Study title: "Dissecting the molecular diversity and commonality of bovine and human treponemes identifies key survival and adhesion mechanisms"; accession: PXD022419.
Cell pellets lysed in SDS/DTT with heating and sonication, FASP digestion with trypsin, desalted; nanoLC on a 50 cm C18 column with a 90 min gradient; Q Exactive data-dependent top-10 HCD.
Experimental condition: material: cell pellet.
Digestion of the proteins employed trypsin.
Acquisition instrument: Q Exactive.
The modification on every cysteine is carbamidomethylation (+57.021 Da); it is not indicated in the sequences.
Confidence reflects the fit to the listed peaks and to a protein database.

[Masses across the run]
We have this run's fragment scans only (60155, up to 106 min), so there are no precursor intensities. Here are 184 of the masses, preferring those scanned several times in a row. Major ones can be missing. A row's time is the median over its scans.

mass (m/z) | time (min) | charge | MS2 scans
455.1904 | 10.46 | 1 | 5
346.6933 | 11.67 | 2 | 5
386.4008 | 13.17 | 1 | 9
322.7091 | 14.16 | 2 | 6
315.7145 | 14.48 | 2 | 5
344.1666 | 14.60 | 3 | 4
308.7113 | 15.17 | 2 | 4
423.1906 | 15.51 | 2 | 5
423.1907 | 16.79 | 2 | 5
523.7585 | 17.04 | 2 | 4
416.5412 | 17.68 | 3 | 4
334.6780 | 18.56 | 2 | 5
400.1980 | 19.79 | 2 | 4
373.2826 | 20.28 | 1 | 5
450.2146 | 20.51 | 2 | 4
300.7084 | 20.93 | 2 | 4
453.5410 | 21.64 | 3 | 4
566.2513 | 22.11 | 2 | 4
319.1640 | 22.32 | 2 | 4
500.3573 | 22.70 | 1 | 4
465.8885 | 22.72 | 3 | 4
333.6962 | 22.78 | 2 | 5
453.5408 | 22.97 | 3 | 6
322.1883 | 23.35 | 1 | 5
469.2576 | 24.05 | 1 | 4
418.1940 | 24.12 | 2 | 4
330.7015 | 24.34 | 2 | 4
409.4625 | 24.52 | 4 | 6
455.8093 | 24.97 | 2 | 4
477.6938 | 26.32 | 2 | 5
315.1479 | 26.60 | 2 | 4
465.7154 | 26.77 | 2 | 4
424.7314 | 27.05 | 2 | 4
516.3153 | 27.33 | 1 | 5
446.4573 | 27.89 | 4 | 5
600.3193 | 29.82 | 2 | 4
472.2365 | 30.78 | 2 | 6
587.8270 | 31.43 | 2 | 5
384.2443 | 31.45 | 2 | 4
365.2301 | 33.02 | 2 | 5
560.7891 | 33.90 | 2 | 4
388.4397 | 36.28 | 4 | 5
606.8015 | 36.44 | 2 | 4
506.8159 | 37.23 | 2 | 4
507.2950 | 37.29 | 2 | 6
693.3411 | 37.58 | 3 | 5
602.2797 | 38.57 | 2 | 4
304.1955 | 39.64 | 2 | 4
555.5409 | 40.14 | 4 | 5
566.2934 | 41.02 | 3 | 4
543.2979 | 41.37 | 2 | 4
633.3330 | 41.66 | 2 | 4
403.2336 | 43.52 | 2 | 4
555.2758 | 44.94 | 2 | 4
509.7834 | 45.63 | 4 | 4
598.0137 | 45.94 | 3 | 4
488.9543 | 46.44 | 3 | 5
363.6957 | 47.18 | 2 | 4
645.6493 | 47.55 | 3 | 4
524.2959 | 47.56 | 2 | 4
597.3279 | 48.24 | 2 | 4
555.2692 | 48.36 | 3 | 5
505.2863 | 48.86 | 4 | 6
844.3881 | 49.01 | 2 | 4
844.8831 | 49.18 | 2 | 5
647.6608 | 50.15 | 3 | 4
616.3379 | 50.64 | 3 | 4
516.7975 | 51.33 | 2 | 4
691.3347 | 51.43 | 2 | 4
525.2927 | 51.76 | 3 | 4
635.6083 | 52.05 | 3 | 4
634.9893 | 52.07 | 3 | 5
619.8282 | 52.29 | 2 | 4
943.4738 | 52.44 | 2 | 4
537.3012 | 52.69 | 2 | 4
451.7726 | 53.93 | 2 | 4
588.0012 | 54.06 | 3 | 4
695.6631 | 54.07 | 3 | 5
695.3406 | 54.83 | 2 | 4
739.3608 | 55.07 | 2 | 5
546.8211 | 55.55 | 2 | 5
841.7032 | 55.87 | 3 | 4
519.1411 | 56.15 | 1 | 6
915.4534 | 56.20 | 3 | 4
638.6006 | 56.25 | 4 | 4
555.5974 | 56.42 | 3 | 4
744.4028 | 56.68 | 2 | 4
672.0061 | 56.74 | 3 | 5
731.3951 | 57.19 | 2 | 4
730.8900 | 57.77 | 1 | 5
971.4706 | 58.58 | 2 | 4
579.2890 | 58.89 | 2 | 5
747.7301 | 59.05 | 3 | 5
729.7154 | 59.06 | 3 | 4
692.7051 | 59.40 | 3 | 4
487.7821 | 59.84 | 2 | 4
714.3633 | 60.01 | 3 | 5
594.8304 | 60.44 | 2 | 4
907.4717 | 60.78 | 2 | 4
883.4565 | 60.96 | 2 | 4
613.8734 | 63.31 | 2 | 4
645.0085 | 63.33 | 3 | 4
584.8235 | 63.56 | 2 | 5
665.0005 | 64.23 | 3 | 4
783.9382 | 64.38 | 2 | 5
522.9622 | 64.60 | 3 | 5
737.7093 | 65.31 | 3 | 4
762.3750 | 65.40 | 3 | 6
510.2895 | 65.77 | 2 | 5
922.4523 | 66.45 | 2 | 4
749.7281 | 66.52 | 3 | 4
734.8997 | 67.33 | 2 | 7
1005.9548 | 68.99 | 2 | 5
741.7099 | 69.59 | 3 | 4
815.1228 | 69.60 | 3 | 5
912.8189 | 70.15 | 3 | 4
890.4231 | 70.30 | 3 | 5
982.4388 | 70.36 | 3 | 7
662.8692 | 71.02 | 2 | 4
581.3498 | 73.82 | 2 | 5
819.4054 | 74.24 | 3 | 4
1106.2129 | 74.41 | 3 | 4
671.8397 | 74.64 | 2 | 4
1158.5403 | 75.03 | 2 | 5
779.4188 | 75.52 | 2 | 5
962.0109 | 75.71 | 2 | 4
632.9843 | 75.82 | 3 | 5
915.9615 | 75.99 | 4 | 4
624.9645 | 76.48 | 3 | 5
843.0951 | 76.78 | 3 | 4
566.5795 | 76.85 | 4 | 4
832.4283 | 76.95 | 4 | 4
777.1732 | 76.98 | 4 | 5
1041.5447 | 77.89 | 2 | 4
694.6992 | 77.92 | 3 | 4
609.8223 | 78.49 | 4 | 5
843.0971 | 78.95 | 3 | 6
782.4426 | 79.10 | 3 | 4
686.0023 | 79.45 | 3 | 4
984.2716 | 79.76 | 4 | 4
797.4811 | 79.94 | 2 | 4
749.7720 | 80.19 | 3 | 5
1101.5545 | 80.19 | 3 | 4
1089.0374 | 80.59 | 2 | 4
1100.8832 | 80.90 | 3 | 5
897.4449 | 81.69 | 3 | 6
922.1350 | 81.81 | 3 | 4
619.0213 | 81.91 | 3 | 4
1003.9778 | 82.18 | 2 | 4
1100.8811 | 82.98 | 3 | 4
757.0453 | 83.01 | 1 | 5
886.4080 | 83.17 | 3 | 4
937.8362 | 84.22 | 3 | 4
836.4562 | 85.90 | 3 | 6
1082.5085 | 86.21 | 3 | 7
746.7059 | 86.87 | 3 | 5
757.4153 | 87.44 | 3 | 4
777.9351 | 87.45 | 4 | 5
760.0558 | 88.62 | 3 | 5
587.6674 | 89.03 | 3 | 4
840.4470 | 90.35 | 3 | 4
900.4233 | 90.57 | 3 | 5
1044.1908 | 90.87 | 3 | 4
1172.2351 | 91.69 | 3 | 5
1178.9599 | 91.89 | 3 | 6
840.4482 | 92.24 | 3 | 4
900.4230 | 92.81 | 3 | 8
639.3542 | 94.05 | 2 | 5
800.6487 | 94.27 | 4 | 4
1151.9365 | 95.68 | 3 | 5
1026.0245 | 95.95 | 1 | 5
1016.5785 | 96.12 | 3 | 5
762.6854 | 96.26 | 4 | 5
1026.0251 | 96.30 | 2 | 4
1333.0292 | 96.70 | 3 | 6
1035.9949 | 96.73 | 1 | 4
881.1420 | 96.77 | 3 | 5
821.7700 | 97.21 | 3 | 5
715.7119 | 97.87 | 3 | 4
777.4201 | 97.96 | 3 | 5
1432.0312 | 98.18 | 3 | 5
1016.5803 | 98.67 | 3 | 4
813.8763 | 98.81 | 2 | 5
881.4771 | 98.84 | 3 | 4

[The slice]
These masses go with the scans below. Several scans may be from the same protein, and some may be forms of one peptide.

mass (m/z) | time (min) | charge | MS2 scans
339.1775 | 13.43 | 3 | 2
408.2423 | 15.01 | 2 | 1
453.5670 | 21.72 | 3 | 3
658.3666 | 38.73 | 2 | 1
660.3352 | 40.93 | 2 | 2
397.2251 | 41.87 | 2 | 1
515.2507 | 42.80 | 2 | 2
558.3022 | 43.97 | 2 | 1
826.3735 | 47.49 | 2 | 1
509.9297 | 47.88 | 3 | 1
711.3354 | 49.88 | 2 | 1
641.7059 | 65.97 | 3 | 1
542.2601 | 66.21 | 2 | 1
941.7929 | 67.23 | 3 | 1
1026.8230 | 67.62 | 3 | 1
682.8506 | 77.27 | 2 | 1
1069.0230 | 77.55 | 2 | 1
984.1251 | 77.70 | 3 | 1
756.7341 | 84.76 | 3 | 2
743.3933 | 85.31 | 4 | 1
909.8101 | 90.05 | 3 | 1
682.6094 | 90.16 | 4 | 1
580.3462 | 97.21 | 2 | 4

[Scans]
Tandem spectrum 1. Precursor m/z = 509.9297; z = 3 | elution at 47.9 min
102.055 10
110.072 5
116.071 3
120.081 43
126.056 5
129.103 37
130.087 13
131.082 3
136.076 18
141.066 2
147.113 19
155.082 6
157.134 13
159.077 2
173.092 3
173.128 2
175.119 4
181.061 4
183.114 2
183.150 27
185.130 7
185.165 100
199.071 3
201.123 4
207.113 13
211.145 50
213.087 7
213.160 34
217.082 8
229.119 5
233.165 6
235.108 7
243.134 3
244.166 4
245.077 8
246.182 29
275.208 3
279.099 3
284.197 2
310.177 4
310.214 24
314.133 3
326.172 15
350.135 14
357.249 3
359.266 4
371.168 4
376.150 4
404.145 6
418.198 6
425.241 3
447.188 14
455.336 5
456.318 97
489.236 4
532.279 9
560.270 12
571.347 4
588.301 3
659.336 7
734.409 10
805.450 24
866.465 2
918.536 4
Peptide call: ESFLANAEKEVYK
Match confidence: very likely, 90%
Source protein: Bifunctional (P)ppGpp synthetase/guanosine-3',5'-bis(Diphosphate) 3'-pyrophosphohydrolase (FUT82_13600, A0AAE6IV81, Treponema phagedenis)
Interpreted peaks:
- a1, 102.055
- F immonium, 120.081
- y1-H2O, 129.103
- y1-NH3, 130.087
- Y immonium, 136.076
- y1, 147.113
- b2-H2O, 199.071
- b2, 217.082
- y2, 310.177
- b10++, 560.270
- y7, 866.465
Likely interfering peptide: VLAYDPLVK [z=2] - b2 213.160, y2 246.182, b3 284.197, y3 359.266, y4 456.318, y5 571.347, y6 734.409, y7 805.450, y8 918.536

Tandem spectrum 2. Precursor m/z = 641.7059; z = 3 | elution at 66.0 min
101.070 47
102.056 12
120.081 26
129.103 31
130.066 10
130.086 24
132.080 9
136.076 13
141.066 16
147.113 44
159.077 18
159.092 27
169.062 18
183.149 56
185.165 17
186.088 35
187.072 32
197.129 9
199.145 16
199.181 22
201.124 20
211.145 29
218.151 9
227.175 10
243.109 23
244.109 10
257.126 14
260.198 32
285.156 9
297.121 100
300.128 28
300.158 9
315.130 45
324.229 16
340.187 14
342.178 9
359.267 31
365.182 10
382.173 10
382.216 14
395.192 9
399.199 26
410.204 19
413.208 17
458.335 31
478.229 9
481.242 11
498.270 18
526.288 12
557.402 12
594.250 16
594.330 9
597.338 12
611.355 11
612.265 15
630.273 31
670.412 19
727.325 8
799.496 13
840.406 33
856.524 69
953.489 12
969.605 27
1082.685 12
Peptide call: unknown
Part of the spectrum fits: EGQISDPILLGNQVVVLK [z=3] - y1 147.113, b2 187.072, y2 260.198, b3 315.130, y3 359.267, y4 458.335, y5 557.402, b6 630.273, b7 727.325, b8 840.406, y8 856.524, b9 953.489, y9 969.605

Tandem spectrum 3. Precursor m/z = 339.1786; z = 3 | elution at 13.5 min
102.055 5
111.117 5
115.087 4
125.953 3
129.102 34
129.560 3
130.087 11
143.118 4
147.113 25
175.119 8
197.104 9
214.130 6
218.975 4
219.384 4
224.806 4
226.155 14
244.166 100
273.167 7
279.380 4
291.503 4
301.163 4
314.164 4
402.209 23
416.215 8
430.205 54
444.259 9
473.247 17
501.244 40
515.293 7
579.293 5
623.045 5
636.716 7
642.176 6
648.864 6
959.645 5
Peptide call: GRSEAVGDPK
Match confidence: near certain, 99%
Source protein: Arginine--tRNA ligase (argS, A0AAE6IVN8, Treponema phagedenis)
Interpreted peaks:
- E immonium, 102.055
- y1-H2O, 129.102
- y1-NH3, 130.087
- y1, 147.113
- b2-NH3, 197.104
- b2, 214.130
- y2-H2O, 226.155
- y2, 244.166
- a3, 273.167
- b3, 301.163
- a4, 402.209
- y4, 416.215
- b4, 430.205
- a5, 473.247
- b5, 501.244

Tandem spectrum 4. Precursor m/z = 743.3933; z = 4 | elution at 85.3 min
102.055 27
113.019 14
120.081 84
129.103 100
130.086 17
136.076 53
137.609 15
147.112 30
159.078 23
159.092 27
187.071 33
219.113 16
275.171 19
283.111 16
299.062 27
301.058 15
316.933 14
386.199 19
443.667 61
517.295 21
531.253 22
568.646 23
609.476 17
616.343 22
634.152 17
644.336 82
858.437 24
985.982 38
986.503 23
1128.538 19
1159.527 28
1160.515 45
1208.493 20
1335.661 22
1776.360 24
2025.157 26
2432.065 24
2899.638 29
Peptide call: SREGTIVDADDLINSLRDVALAEIEQK
Match confidence: very likely, 90%
Source protein: Arginine--tRNA ligase (argS, A0AAE6IVN8, Treponema phagedenis)
Interpreted peaks:
- E immonium, 102.055
- y1-H2O, 129.103
- y1-NH3, 130.086
- y1, 147.112
- y2, 275.171
- y3-H2O, 386.199
- y4, 517.295
- b5, 531.253
- a6, 616.343
- b6, 644.336
- b8, 858.437
- b18++, 985.982
- b11, 1159.527

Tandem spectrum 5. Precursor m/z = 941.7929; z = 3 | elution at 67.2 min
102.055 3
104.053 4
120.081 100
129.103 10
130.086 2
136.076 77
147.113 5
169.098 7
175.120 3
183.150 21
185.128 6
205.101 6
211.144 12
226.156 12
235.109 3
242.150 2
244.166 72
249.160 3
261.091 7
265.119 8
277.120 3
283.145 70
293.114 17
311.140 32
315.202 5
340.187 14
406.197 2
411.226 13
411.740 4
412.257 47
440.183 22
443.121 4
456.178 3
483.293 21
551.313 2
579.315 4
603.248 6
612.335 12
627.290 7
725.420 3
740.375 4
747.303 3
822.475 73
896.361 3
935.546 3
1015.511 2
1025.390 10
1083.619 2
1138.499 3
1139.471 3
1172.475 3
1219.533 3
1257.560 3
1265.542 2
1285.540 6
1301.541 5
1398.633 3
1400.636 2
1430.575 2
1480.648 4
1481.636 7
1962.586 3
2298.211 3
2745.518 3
Peptide call: not identified
Part of the spectrum fits: FYEYIYDRDSQMEFLPIEAPAPK [z=3] - y1 147.113, y2 244.166, b2 311.140, y3 315.202, y4 412.257, b3 440.183, y5 483.293, b4 603.248, y6 612.335, y7 725.420, y8 822.475, b9 1265.542

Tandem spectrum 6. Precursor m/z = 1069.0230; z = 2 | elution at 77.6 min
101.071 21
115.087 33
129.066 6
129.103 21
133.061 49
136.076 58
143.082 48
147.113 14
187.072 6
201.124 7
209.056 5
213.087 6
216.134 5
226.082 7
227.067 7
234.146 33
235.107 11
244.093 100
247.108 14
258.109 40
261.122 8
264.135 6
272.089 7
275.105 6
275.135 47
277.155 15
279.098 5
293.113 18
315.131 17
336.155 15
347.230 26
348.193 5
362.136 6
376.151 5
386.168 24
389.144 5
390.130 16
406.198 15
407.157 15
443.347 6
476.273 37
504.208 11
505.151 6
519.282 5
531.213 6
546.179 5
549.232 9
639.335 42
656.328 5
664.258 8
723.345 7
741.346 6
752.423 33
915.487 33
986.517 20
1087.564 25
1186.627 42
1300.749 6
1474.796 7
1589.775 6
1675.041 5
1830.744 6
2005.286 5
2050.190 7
Peptide call: AADQYDSSIVTAYLYELSK
Match confidence: near certain, 99%
Source protein: Arginine--tRNA ligase (argS, A0AAE6IVN8, Treponema phagedenis)
Interpreted peaks:
- Q immonium, 101.071
- a2, 115.087
- y1-H2O, 129.103
- Y immonium, 136.076
- b2, 143.082
- y1, 147.113
- int AD, 187.072
- int SI, 201.124
- y2-H2O, 216.134
- y2, 234.146
- int AY, 235.107
- int DQ, 244.093
- b3, 258.109
- int YE-H2O, 275.105
- int YL, 277.155
- int YD, 279.098
- int YE, 293.113
- int ADQ, 315.131
- int TAY, 336.155
- y3, 347.230
- int AYL, 348.193
- b4, 386.168
- int LYE, 406.198
- int DQY, 407.157
- y4, 476.273
- int LYEL, 519.282
- b5-H2O, 531.213
- b5, 549.232
- y5, 639.335
- b6, 664.258
- y6, 752.423
- y7, 915.487
- y8, 986.517
- y9, 1087.564
- y10, 1186.627

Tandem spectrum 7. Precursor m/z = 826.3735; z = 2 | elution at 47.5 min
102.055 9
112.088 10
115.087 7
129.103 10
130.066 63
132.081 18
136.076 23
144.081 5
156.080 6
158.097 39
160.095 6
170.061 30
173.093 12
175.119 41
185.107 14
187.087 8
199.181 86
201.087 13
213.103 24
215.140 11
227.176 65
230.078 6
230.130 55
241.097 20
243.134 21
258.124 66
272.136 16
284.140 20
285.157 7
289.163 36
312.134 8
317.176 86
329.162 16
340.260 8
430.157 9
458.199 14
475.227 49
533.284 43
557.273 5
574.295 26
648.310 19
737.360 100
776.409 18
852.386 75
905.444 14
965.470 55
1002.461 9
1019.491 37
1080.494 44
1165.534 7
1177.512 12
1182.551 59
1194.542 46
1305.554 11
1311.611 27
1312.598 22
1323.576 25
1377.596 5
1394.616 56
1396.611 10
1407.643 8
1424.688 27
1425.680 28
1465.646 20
Peptide call: WAAENDIDYVGENR
Match confidence: near certain, 99%
Source protein: Helix-turn-helix domain-containing protein (FUT82_01305, A0A5C0RKT7, Treponema phagedenis)
Interpreted peaks:
- E immonium, 102.055
- R-NH3 immonium, 112.088
- Y immonium, 136.076
- int AE-CO, 173.093
- y1, 175.119
- int AE, 201.087
- int ND, 230.078
- a2, 230.130
- b2, 258.124
- y2-NH3, 272.136
- y2, 289.163
- b3, 329.162
- int AEND, 430.157
- b4, 458.199
- y4, 475.227
- y5-NH3, 557.273
- y5, 574.295
- y6, 737.360
- y7, 852.386
- y8, 965.470
- y9, 1080.494
- b10, 1177.512
- y10, 1194.542
- y11, 1323.576
- y12-NH3, 1377.596
- y12, 1394.616
- y13, 1465.646
Likely interfering peptide: LILEYNEKDTWAR [z=2] - b2 227.176, b3 340.260, y4 533.284, y5 648.310, y6 776.409, y7 905.444, y8 1019.491, y9 1182.551, y11 1424.688

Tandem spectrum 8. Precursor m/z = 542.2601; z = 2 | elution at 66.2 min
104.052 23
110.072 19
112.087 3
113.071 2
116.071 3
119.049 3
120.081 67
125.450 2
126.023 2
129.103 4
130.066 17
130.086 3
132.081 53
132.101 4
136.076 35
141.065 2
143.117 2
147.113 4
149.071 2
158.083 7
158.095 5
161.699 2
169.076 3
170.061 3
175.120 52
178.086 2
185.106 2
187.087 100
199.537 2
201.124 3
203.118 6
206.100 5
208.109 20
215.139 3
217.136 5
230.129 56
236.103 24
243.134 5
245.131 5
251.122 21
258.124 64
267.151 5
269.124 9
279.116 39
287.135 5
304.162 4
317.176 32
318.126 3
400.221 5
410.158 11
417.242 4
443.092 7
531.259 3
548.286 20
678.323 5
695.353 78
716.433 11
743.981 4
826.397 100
Peptide call: AWMFMLER
Match confidence: near certain, 99%
Source protein: Bifunctional (P)ppGpp synthetase/guanosine-3',5'-bis(Diphosphate) 3'-pyrophosphohydrolase (FUT82_13600, A0AAE6IV81, Treponema phagedenis)
Interpreted peaks:
- M immonium, 104.052
- R-NH3 immonium, 112.087
- F immonium, 120.081
- y1-NH3, 158.095
- y1, 175.120
- int LE-CO, 215.139
- int ML-CO, 217.136
- a2, 230.129
- int LE, 243.134
- int ML, 245.131
- int MF-CO, 251.122
- b2, 258.124
- int MF, 279.116
- y2-NH3, 287.135
- y2, 304.162
- int WM, 318.126
- y3-NH3, 400.221
- int MFM, 410.158
- y3, 417.242
- y4-NH3, 531.259
- y4, 548.286
- y5-NH3, 678.323
- y5, 695.353
- y6, 826.397

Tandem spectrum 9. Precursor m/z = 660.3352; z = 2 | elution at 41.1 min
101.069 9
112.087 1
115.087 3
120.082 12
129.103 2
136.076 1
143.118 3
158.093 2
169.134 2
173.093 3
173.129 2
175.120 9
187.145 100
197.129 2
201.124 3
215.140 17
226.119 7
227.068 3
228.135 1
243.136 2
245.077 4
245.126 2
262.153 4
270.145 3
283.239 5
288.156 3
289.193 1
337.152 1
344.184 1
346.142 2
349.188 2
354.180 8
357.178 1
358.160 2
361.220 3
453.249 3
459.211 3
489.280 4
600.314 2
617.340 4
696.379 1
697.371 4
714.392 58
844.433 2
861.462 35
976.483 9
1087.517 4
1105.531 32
Peptide call: TIEDFPQQVSR
Match confidence: near certain, 99%
Source protein: Arginine--tRNA ligase (argS, A0AAE6IVN8, Treponema phagedenis)
Interpreted peaks:
- R-NH3 immonium, 112.087
- F immonium, 120.082
- y1-NH3, 158.093
- y1, 175.120
- a2, 187.145
- b2-H2O, 197.129
- b2, 215.140
- int PQ, 226.119
- int ED-H2O, 227.068
- int QV, 228.135
- int IE, 243.136
- int ED, 245.077
- y2-NH3, 245.126
- y2, 262.153
- b3, 344.184
- y6-NH3++, 349.188
- int PQQ, 354.180
- int IED, 358.160
- y3, 361.220
- int PQQV, 453.249
- b4, 459.211
- y4, 489.280
- y5-NH3, 600.314
- y5, 617.340
- y6-H2O, 696.379
- y6-NH3, 697.371
- y6, 714.392
- y7-NH3, 844.433
- y7, 861.462
- y8, 976.483
- y9-H2O, 1087.517
- y9, 1105.531

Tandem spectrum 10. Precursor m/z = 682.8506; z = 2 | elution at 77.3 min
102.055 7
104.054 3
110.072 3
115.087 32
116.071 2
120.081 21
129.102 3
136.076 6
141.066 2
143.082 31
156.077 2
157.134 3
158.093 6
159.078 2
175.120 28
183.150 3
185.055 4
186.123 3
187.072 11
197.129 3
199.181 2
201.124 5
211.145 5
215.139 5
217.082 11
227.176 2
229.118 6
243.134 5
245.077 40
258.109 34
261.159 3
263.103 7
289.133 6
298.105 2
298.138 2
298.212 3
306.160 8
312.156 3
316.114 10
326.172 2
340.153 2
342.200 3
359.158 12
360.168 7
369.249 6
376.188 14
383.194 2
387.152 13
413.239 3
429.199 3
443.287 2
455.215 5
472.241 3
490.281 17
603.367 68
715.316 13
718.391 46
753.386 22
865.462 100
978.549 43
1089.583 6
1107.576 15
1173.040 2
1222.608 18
Peptide call: AADELFDLLAMR
Match confidence: near certain, 99%
Source protein: Bifunctional (P)ppGpp synthetase/guanosine-3',5'-bis(Diphosphate) 3'-pyrophosphohydrolase (FUT82_13600, A0AAE6IV81, Treponema phagedenis)
Interpreted peaks:
- E immonium, 102.055
- M immonium, 104.054
- a2, 115.087
- F immonium, 120.081
- b2, 143.082
- y1-NH3, 158.093
- int AD-CO, 159.078
- y1, 175.120
- int AD, 187.072
- int LL-CO, 199.181
- int DL-CO, 201.124
- int EL-CO, 215.139
- int DE-CO, 217.082
- int LL, 227.176
- int DL, 229.118
- int EL, 243.134
- int DE, 245.077
- b3, 258.109
- int LF, 261.159
- int FD, 263.103
- y2-NH3, 289.133
- int ADE-H2O, 298.105
- int LLA, 298.212
- y2, 306.160
- int ADE, 316.114
- int DLL, 342.200
- a4, 359.158
- y3-NH3, 360.168
- int LFD, 376.188
- b4, 387.152
- int DLLA, 413.239
- int ADEL, 429.199
- y4, 490.281
- y5, 603.367
- y6, 718.391
- y7, 865.462
- y8, 978.549
- y9-H2O, 1089.583
- y9, 1107.576
- y10, 1222.608

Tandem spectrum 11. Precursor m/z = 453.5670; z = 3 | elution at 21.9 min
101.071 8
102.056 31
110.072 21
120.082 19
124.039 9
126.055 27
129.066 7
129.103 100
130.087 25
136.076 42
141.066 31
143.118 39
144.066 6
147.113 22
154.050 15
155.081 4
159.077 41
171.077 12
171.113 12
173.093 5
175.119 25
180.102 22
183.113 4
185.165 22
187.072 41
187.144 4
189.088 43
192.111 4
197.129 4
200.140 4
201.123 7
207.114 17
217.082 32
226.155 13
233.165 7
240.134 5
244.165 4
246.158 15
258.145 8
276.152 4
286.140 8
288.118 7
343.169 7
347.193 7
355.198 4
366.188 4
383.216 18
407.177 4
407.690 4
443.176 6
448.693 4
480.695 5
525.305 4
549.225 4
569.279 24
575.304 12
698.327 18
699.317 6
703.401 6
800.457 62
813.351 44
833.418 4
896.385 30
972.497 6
Peptide call: SEAVGDPKEVAEK
Match confidence: near certain, 99%
Source protein: Arginine--tRNA ligase (argS, A0AAE6IVN8, Treponema phagedenis)
Interpreted peaks:
- E immonium, 102.056
- y1-H2O, 129.103
- y1-NH3, 130.087
- y1, 147.113
- a2, 189.088
- b2, 217.082
- y2-H2O, 258.145
- y2, 276.152
- b3, 288.118
- y3, 347.193
- int PKE, 355.198
- int PKEVA, 525.305
- y5, 575.304
- y6, 703.401
- y7, 800.457
- y9, 972.497

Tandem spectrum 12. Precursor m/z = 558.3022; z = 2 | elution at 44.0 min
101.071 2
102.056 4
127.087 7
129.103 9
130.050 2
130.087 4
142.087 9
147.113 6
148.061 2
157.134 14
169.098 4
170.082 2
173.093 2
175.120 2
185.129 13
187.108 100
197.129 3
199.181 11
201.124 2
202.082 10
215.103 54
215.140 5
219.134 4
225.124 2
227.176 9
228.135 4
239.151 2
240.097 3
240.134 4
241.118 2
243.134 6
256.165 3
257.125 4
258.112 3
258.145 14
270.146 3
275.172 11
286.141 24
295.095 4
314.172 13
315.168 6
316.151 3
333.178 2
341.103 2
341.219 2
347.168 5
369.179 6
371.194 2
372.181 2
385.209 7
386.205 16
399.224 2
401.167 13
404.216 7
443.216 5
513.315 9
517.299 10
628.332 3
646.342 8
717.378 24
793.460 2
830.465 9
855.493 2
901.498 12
Relative to scan 4, the neutral mass is about 1854.95 Da lighter. Recurring here: scan 4's y1, y2 and y4.
Peptide call: DVALAEIEQK
Match confidence: near certain, 99%
Source protein: Arginine--tRNA ligase (argS, A0AAE6IVN8, Treponema phagedenis)
Interpreted peaks:
- Q immonium, 101.071
- E immonium, 102.056
- y1-H2O, 129.103
- y1-NH3, 130.087
- y1, 147.113
- int AL-CO, 157.134
- int AL, 185.129
- a2, 187.108
- b2, 215.103
- int EI-CO, 215.140
- int EI-H2O, 225.124
- int EI, 243.134
- int ALA, 256.165
- a3, 258.145
- y2, 275.172
- b3, 286.141
- int LAE, 314.172
- int IEQ, 371.194
- int ALAE, 385.209
- y3-H2O, 386.205
- b4, 399.224
- y3, 404.216
- int AEIE, 443.216
- y4, 517.299
- y5-H2O, 628.332
- y5, 646.342
- y6, 717.378
- y7, 830.465
- y8, 901.498

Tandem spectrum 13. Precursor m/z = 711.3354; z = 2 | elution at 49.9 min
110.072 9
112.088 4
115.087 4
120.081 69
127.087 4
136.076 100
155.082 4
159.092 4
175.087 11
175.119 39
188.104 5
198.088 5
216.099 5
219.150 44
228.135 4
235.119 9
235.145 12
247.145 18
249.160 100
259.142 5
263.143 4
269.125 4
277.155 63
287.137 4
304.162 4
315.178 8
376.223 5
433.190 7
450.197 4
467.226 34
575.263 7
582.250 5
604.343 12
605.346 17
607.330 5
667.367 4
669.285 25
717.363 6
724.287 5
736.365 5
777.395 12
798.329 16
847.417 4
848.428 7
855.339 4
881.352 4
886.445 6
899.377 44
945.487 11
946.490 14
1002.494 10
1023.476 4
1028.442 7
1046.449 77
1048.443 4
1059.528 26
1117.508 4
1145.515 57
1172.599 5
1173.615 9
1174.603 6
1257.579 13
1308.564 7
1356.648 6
Peptide call: IYVFTESDYER
Match confidence: near certain, 99%
Source protein: Helix-turn-helix domain-containing protein (FUT82_01305, A0A5C0RKT7, Treponema phagedenis)
Interpreted peaks:
- R-NH3 immonium, 112.088
- F immonium, 120.081
- Y immonium, 136.076
- y1, 175.119
- int VF-CO, 219.150
- int VF, 247.145
- a2, 249.160
- b2-H2O, 259.142
- b2, 277.155
- y2-NH3, 287.137
- y2, 304.162
- b3, 376.223
- y3, 467.226
- y4, 582.250
- y5, 669.285
- y6, 798.329
- y7, 899.377
- y8-H2O, 1028.442
- y8, 1046.449
- y9, 1145.515
Likely interfering peptide: NTILTPHVAYATDESMITR [z=3] - b2 216.099, y6 736.365, y9 1023.476, y11 1257.579, y12 1356.648

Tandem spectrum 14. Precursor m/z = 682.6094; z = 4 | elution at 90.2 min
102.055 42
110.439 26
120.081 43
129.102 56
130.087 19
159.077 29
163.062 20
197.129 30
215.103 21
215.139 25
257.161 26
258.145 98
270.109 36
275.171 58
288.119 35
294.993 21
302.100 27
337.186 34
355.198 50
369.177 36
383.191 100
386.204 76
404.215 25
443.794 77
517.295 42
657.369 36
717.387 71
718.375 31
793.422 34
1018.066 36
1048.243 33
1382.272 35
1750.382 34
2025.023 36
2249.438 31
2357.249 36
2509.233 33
Compared with scan 4, this peptide measures about 243.14 Da lighter. Recurring here: scan 4's y2 and y4. Moved by the same mass: scan 4's b5 to 288.119 (b3 here).
Peptide call: EGTIVDADDLINSLRDVALAEIEQK
Match confidence: very likely, 90%
Source protein: Arginine--tRNA ligase (argS, A0AAE6IVN8, Treponema phagedenis)
Interpreted peaks:
- a1, 102.055
- y1-H2O, 129.102
- y1-NH3, 130.087
- a2, 159.077
- int TI-H2O, 197.129
- int VD, 215.103
- int TI, 215.139
- y2-H2O, 257.161
- y2-NH3, 258.145
- b3-H2O, 270.109
- y2, 275.171
- b3, 288.119
- int DAD, 302.100
- b4-H2O, 383.191
- y3-H2O, 386.204
- y3, 404.215
- y4, 517.295
- y6, 717.387
- y14++, 793.422
- y18-NH3, 2025.023

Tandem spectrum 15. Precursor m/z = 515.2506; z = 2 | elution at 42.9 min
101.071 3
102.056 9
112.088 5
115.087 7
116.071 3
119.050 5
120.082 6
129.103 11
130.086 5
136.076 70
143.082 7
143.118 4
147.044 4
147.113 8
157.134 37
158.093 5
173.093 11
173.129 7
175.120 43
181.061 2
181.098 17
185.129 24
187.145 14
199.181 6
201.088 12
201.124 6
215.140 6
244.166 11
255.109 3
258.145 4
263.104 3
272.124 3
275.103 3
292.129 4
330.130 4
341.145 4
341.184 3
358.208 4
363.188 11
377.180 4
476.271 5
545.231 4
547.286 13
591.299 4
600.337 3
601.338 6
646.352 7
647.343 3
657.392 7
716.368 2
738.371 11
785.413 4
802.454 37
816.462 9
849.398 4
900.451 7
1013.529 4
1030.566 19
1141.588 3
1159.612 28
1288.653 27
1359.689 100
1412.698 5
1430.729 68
Peptide call: YQFDLSEK
Match confidence: near certain, 99%
Source protein: V-type ATP synthase subunit D (atpD, A0A0B7GTZ9, Treponema phagedenis)
Interpreted peaks:
- Q immonium, 101.071
- E immonium, 102.056
- F immonium, 120.082
- y1-H2O, 129.103
- y1-NH3, 130.086
- Y immonium, 136.076
- y1, 147.113
- y2-H2O, 258.145
- b2-NH3, 275.103
- b2, 292.129
- y3, 363.188
- y4, 476.271
- y5, 591.299
- y6, 738.371
- y7-NH3, 849.398
Likely interfering peptide: LAAEELDRVGLSDR [z=3] - y1 175.120, b2 185.129, y3 377.180, y5 547.286, y6 646.352, y7 802.454, y9 1030.566, y10 1159.612, y11 1288.653, y12 1359.689, y13 1430.729

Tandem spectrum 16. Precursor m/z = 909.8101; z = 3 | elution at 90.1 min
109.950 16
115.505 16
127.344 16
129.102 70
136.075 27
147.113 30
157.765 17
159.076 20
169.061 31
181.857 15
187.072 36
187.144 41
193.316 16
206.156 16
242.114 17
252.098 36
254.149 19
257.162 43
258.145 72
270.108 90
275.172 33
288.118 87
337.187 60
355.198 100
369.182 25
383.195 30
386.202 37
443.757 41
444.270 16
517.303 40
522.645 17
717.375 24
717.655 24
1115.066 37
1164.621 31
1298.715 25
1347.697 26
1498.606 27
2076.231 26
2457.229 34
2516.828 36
The same neutral mass as scan 14, at another charge and at about the same time. The peaks in common include scan 14's b3, y2, y4 and y6.
Peptide call: EGTIVDADDLINSLRDVALAEIEQK
Match confidence: very likely, 90%
Source protein: Arginine--tRNA ligase (argS, A0AAE6IVN8, Treponema phagedenis)
Interpreted peaks:
- y1-H2O, 129.102
- y1, 147.113
- a2, 159.076
- b2-H2O, 169.061
- b2, 187.072
- y2-H2O, 257.162
- y2-NH3, 258.145
- b3-H2O, 270.108
- y2, 275.172
- b3, 288.118
- b4-H2O, 383.195
- y3-H2O, 386.202
- y4, 517.303
- y6, 717.375

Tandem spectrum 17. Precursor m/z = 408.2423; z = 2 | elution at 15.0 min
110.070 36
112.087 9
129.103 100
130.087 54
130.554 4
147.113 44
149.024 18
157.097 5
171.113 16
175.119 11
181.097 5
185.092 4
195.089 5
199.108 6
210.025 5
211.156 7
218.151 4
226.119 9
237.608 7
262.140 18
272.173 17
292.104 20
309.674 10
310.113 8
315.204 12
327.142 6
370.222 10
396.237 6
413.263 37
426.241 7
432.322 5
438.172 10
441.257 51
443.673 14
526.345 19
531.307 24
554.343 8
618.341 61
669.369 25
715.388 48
Peptide call: RVNALDK
Match confidence: very likely, 90%
Source protein: V-type ATP synthase subunit D (atpD, A0A0B7GTZ9, Treponema phagedenis)
Interpreted peaks:
- R-NH3 immonium, 112.087
- y1-H2O, 129.103
- y1-NH3, 130.087
- y1, 147.113
- y2, 262.140
- b3, 370.222
- a4, 413.263
- b4, 441.257
- a5, 526.345
- b5, 554.343
- b6, 669.369

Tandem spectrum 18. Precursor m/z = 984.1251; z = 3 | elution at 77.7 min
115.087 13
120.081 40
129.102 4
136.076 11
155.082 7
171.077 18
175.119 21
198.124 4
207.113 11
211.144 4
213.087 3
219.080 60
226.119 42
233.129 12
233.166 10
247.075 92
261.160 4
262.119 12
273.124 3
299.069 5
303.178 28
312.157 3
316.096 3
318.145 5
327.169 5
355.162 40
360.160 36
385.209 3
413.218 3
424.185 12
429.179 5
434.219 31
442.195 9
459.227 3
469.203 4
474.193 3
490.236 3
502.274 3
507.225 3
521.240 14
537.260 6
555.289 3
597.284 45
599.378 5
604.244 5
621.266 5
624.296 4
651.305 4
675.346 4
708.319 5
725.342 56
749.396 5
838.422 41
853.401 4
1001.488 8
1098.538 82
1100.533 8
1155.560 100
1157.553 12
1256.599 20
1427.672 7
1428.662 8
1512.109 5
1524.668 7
Peptide call: DMLFNPQESLSFNGNTGPYLQYMGAR
Match confidence: near certain, 99%
Source protein: Arginine--tRNA ligase (argS, A0AAE6IVN8, Treponema phagedenis)
Interpreted peaks:
- F immonium, 120.081
- Y immonium, 136.076
- int GP, 155.082
- y1, 175.119
- int PQ-CO, 198.124
- a2, 219.080
- int PQ, 226.119
- int LF-CO, 233.166
- b2, 247.075
- int LF, 261.160
- int FN, 262.119
- y3, 303.178
- int GPY, 318.145
- int PQE, 355.162
- b3, 360.160
- y4, 434.219
- int PQES, 442.195
- int NPQE, 469.203
- b4, 507.225
- y5, 597.284
- b5-NH3, 604.244
- b5, 621.266
- y6-NH3, 708.319
- y6, 725.342
- y7, 838.422
- y8, 1001.488
- y9, 1098.538
- y10, 1155.560
- y11, 1256.599
- y13, 1427.672

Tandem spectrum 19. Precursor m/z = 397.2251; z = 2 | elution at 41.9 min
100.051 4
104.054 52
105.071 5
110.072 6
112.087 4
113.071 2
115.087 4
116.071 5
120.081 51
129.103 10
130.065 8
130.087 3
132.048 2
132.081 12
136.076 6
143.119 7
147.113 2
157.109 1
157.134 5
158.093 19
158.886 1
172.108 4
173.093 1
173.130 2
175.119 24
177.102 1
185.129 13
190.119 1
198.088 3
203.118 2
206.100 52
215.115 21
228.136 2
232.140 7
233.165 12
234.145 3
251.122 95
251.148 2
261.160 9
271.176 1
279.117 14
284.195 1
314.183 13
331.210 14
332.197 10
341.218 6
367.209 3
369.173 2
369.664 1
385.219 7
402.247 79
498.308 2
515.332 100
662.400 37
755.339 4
Peptide call: MFIAVGR
Match confidence: near certain, 99%
Source protein: V-type ATP synthase subunit D (atpD, A0A0B7GTZ9, Treponema phagedenis)
Interpreted peaks:
- M immonium, 104.054
- R-NH3 immonium, 112.087
- F immonium, 120.081
- y1-H2O, 157.109
- int IA-CO, 157.134
- y1-NH3, 158.093
- y1, 175.119
- int IA, 185.129
- y2-NH3, 215.115
- int AVG, 228.136
- y2, 232.140
- int FI-CO, 233.165
- a2, 251.122
- int FI, 261.160
- b2, 279.117
- int IAV, 284.195
- y3-NH3, 314.183
- y3, 331.210
- int FIA, 332.197
- int IAVG, 341.218
- y4-NH3, 385.219
- y4, 402.247
- y5-NH3, 498.308
- y5, 515.332
- y6, 662.400

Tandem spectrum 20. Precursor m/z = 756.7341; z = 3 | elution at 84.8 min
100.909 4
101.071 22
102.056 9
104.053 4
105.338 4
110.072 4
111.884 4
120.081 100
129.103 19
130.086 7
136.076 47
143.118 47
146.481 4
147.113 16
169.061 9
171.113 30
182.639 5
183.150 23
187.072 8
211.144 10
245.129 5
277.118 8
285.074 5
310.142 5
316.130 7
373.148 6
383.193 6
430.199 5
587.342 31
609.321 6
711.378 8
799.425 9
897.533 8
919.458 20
Peptide call: not identified

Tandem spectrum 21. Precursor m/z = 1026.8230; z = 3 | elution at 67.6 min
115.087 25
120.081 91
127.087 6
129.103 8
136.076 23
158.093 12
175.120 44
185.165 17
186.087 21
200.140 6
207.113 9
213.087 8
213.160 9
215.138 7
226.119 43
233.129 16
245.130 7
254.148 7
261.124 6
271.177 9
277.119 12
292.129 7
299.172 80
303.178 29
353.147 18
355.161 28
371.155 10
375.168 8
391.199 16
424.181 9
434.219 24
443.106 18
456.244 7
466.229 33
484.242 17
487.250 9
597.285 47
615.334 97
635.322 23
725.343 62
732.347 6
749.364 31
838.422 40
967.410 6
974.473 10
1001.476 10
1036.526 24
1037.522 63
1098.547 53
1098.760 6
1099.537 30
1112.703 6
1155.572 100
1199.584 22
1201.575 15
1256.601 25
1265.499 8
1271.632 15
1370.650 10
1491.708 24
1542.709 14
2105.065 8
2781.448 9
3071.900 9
Relative to scan 18, the neutral mass is about 128.09 Da heavier. Recurring here: scan 18's y4, y5, y6, y7, y8, y9, y10 and y11. Moved by the same mass: scan 18's b2 to 375.168 (b3 here), b4 to 635.322 (b5 here), b5 to 749.364 (b6 here).
Peptide call: KDMLFNPQESLSFNGNTGPYLQYMGAR
Match confidence: near certain, 99%
Source protein: Arginine--tRNA ligase (argS, A0AAE6IVN8, Treponema phagedenis)
Interpreted peaks:
- F immonium, 120.081
- Y immonium, 136.076
- y1-NH3, 158.093
- y1, 175.120
- b2-H2O, 226.119
- int PY-CO, 233.129
- int ML, 245.130
- int PY, 261.124
- int QY, 292.129
- y3, 303.178
- int PQE, 355.161
- b3, 375.168
- y4, 434.219
- y5, 597.285
- b5, 635.322
- y6, 725.343
- b6-NH3, 732.347
- b6, 749.364
- y7, 838.422
- b8, 974.473
- y8, 1001.476
- y9, 1098.547
- y10, 1155.572
- y11, 1256.601
- y12, 1370.650

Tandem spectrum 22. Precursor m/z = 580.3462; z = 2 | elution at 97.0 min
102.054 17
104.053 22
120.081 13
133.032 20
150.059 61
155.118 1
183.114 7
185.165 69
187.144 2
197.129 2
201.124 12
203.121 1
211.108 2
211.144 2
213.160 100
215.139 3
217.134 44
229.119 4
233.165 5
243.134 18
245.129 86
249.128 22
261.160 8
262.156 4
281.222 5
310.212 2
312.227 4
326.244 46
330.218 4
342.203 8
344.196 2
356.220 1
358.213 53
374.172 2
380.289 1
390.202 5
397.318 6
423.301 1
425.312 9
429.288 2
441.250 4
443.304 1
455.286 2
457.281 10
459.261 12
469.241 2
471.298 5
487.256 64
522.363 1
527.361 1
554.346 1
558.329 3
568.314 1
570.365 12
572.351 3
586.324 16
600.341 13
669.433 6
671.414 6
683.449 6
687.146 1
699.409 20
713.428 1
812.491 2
Peptide call: LVLVPFLEVM
Match confidence: very likely, 90%
Could also be: LVIVPFLEVM (long shot, 10%)
Source protein: Arginine--tRNA ligase (argS, A0AAE6IVN8, Treponema phagedenis)
Interpreted peaks (best match):
- E immonium, 102.054
- M immonium, 104.053
- F immonium, 120.081
- y1, 150.059
- a2, 185.165
- int VP, 197.129
- int EV-CO, 201.124
- int EV-H2O, 211.108
- b2, 213.160
- int LE-CO, 215.139
- int PF-CO, 217.134
- int EV, 229.119
- int FL-CO, 233.165
- int LE, 243.134
- int PF, 245.129
- y2, 249.128
- int FL, 261.160
- int LVP, 310.212
- int VLV, 312.227
- b3, 326.244
- int LEV, 342.203
- int VPF, 344.196
- int PFL, 358.213
- int FLE, 390.202
- a4, 397.318
- b4, 425.312
- int LVPF, 457.281
- int PFLE, 487.256
- b5, 522.363
- int PFLEV, 586.324
- b6, 669.433

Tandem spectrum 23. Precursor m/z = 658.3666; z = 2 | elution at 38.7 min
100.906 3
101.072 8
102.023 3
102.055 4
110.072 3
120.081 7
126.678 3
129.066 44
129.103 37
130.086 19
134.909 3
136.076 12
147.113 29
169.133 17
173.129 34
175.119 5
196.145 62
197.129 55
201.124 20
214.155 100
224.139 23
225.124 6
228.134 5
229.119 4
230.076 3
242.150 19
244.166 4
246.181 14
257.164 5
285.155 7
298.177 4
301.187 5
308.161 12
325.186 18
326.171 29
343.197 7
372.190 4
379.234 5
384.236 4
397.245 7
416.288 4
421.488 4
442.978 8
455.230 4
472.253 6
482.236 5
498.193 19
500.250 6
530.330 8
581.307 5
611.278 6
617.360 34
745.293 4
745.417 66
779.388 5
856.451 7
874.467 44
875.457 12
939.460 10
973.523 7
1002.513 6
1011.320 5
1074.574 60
Peptide call: QITVEGASGGGLVK
Match confidence: near certain, 99%
Source protein: Nucleoid-associated protein TPHV1_270011 (TPHV1_270011, A0A0B7GTV7, Treponema phagedenis)
Interpreted peaks:
- a1, 101.072
- E immonium, 102.055
- int GA, 129.066
- y1-H2O, 129.103
- y1-NH3, 130.086
- y1, 147.113
- int TV-CO, 173.129
- int TV, 201.124
- a2, 214.155
- b2-H2O, 224.139
- b2-NH3, 225.124
- int GGL, 228.134
- int VE, 229.119
- b2, 242.150
- y2, 246.181
- int GGGL, 285.155
- b3-H2O, 325.186
- b3-NH3, 326.171
- b3, 343.197
- y4, 416.288
- y6, 530.330
- y7, 617.360
- y9, 745.417
- y10-H2O, 856.451
- y10, 874.467
- b11-H2O, 939.460
- y11, 973.523
- y12, 1074.574

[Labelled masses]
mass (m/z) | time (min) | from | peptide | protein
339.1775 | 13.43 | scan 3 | GRSEAVGDPK | argS
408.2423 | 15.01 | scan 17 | RVNALDK | atpD
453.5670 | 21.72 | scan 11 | SEAVGDPKEVAEK | argS
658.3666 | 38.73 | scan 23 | QITVEGASGGGLVK | Nucleoid-associated protein TPHV1_270011 (A0A0B7GTV7)
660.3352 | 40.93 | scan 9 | TIEDFPQQVSR | argS
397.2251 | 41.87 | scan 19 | MFIAVGR | atpD
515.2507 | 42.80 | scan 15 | YQFDLSEK | atpD
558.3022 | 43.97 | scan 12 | DVALAEIEQK | argS
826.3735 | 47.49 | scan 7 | WAAENDIDYVGENR | Helix-turn-helix domain-containing protein (A0A5C0RKT7)
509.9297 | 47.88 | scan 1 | ESFLANAEKEVYK | Bifunctional (P)ppGpp synthetase/guanosine-3',5'-bis(Diphosphate) 3'-pyrophosphohydrolase (A0AAE6IV81)
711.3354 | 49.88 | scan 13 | IYVFTESDYER | Helix-turn-helix domain-containing protein (A0A5C0RKT7)
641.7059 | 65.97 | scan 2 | not assigned | -
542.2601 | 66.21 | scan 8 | AWMFMLER | Bifunctional (P)ppGpp synthetase/guanosine-3',5'-bis(Diphosphate) 3'-pyrophosphohydrolase (A0AAE6IV81)
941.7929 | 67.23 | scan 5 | not assigned | -
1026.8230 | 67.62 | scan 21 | KDMLFNPQESLSFNGNTGPYLQYMGAR | argS
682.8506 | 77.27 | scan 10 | AADELFDLLAMR | Bifunctional (P)ppGpp synthetase/guanosine-3',5'-bis(Diphosphate) 3'-pyrophosphohydrolase (A0AAE6IV81)
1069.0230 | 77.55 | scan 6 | AADQYDSSIVTAYLYELSK | argS
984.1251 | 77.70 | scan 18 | DMLFNPQESLSFNGNTGPYLQYMGAR | argS
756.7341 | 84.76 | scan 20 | not assigned | -
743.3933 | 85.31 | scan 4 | SREGTIVDADDLINSLRDVALAEIEQK | argS
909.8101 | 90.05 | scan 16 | EGTIVDADDLINSLRDVALAEIEQK | argS
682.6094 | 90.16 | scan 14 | EGTIVDADDLINSLRDVALAEIEQK | argS
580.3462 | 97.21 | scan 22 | LVLVPFLEVM | argS

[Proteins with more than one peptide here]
- Scans 1, 8 and 10: 3 peptides of Bifunctional (P)ppGpp synthetase/guanosine-3',5'-bis(Diphosphate) 3'-pyrophosphohydrolase (FUT82_13600, A0AAE6IV81, Treponema phagedenis). These scans cover residues 33-40, 217-229 and 260-271 of its 597 residues.
- Scans 3, 4, 6, 9, 11, 12, 14, 16, 18, 21 and 22: 10 peptides of Arginine--tRNA ligase (argS, A0AAE6IVN8, Treponema phagedenis). These scans cover residues 390-431, 448-474, 512-541 and 581-590 of its 590 residues.
- Scans 7 and 13: 2 peptides of Helix-turn-helix domain-containing protein (FUT82_01305, A0A5C0RKT7, Treponema phagedenis). These scans cover residues 25-38 and 41-51 of its 67 residues.
- Scans 15, 17 and 19: 3 peptides of V-type ATP synthase subunit D (atpD, A0A0B7GTZ9, Treponema phagedenis). These scans cover residues 69-75, 87-94 and 163-169 of its 213 residues.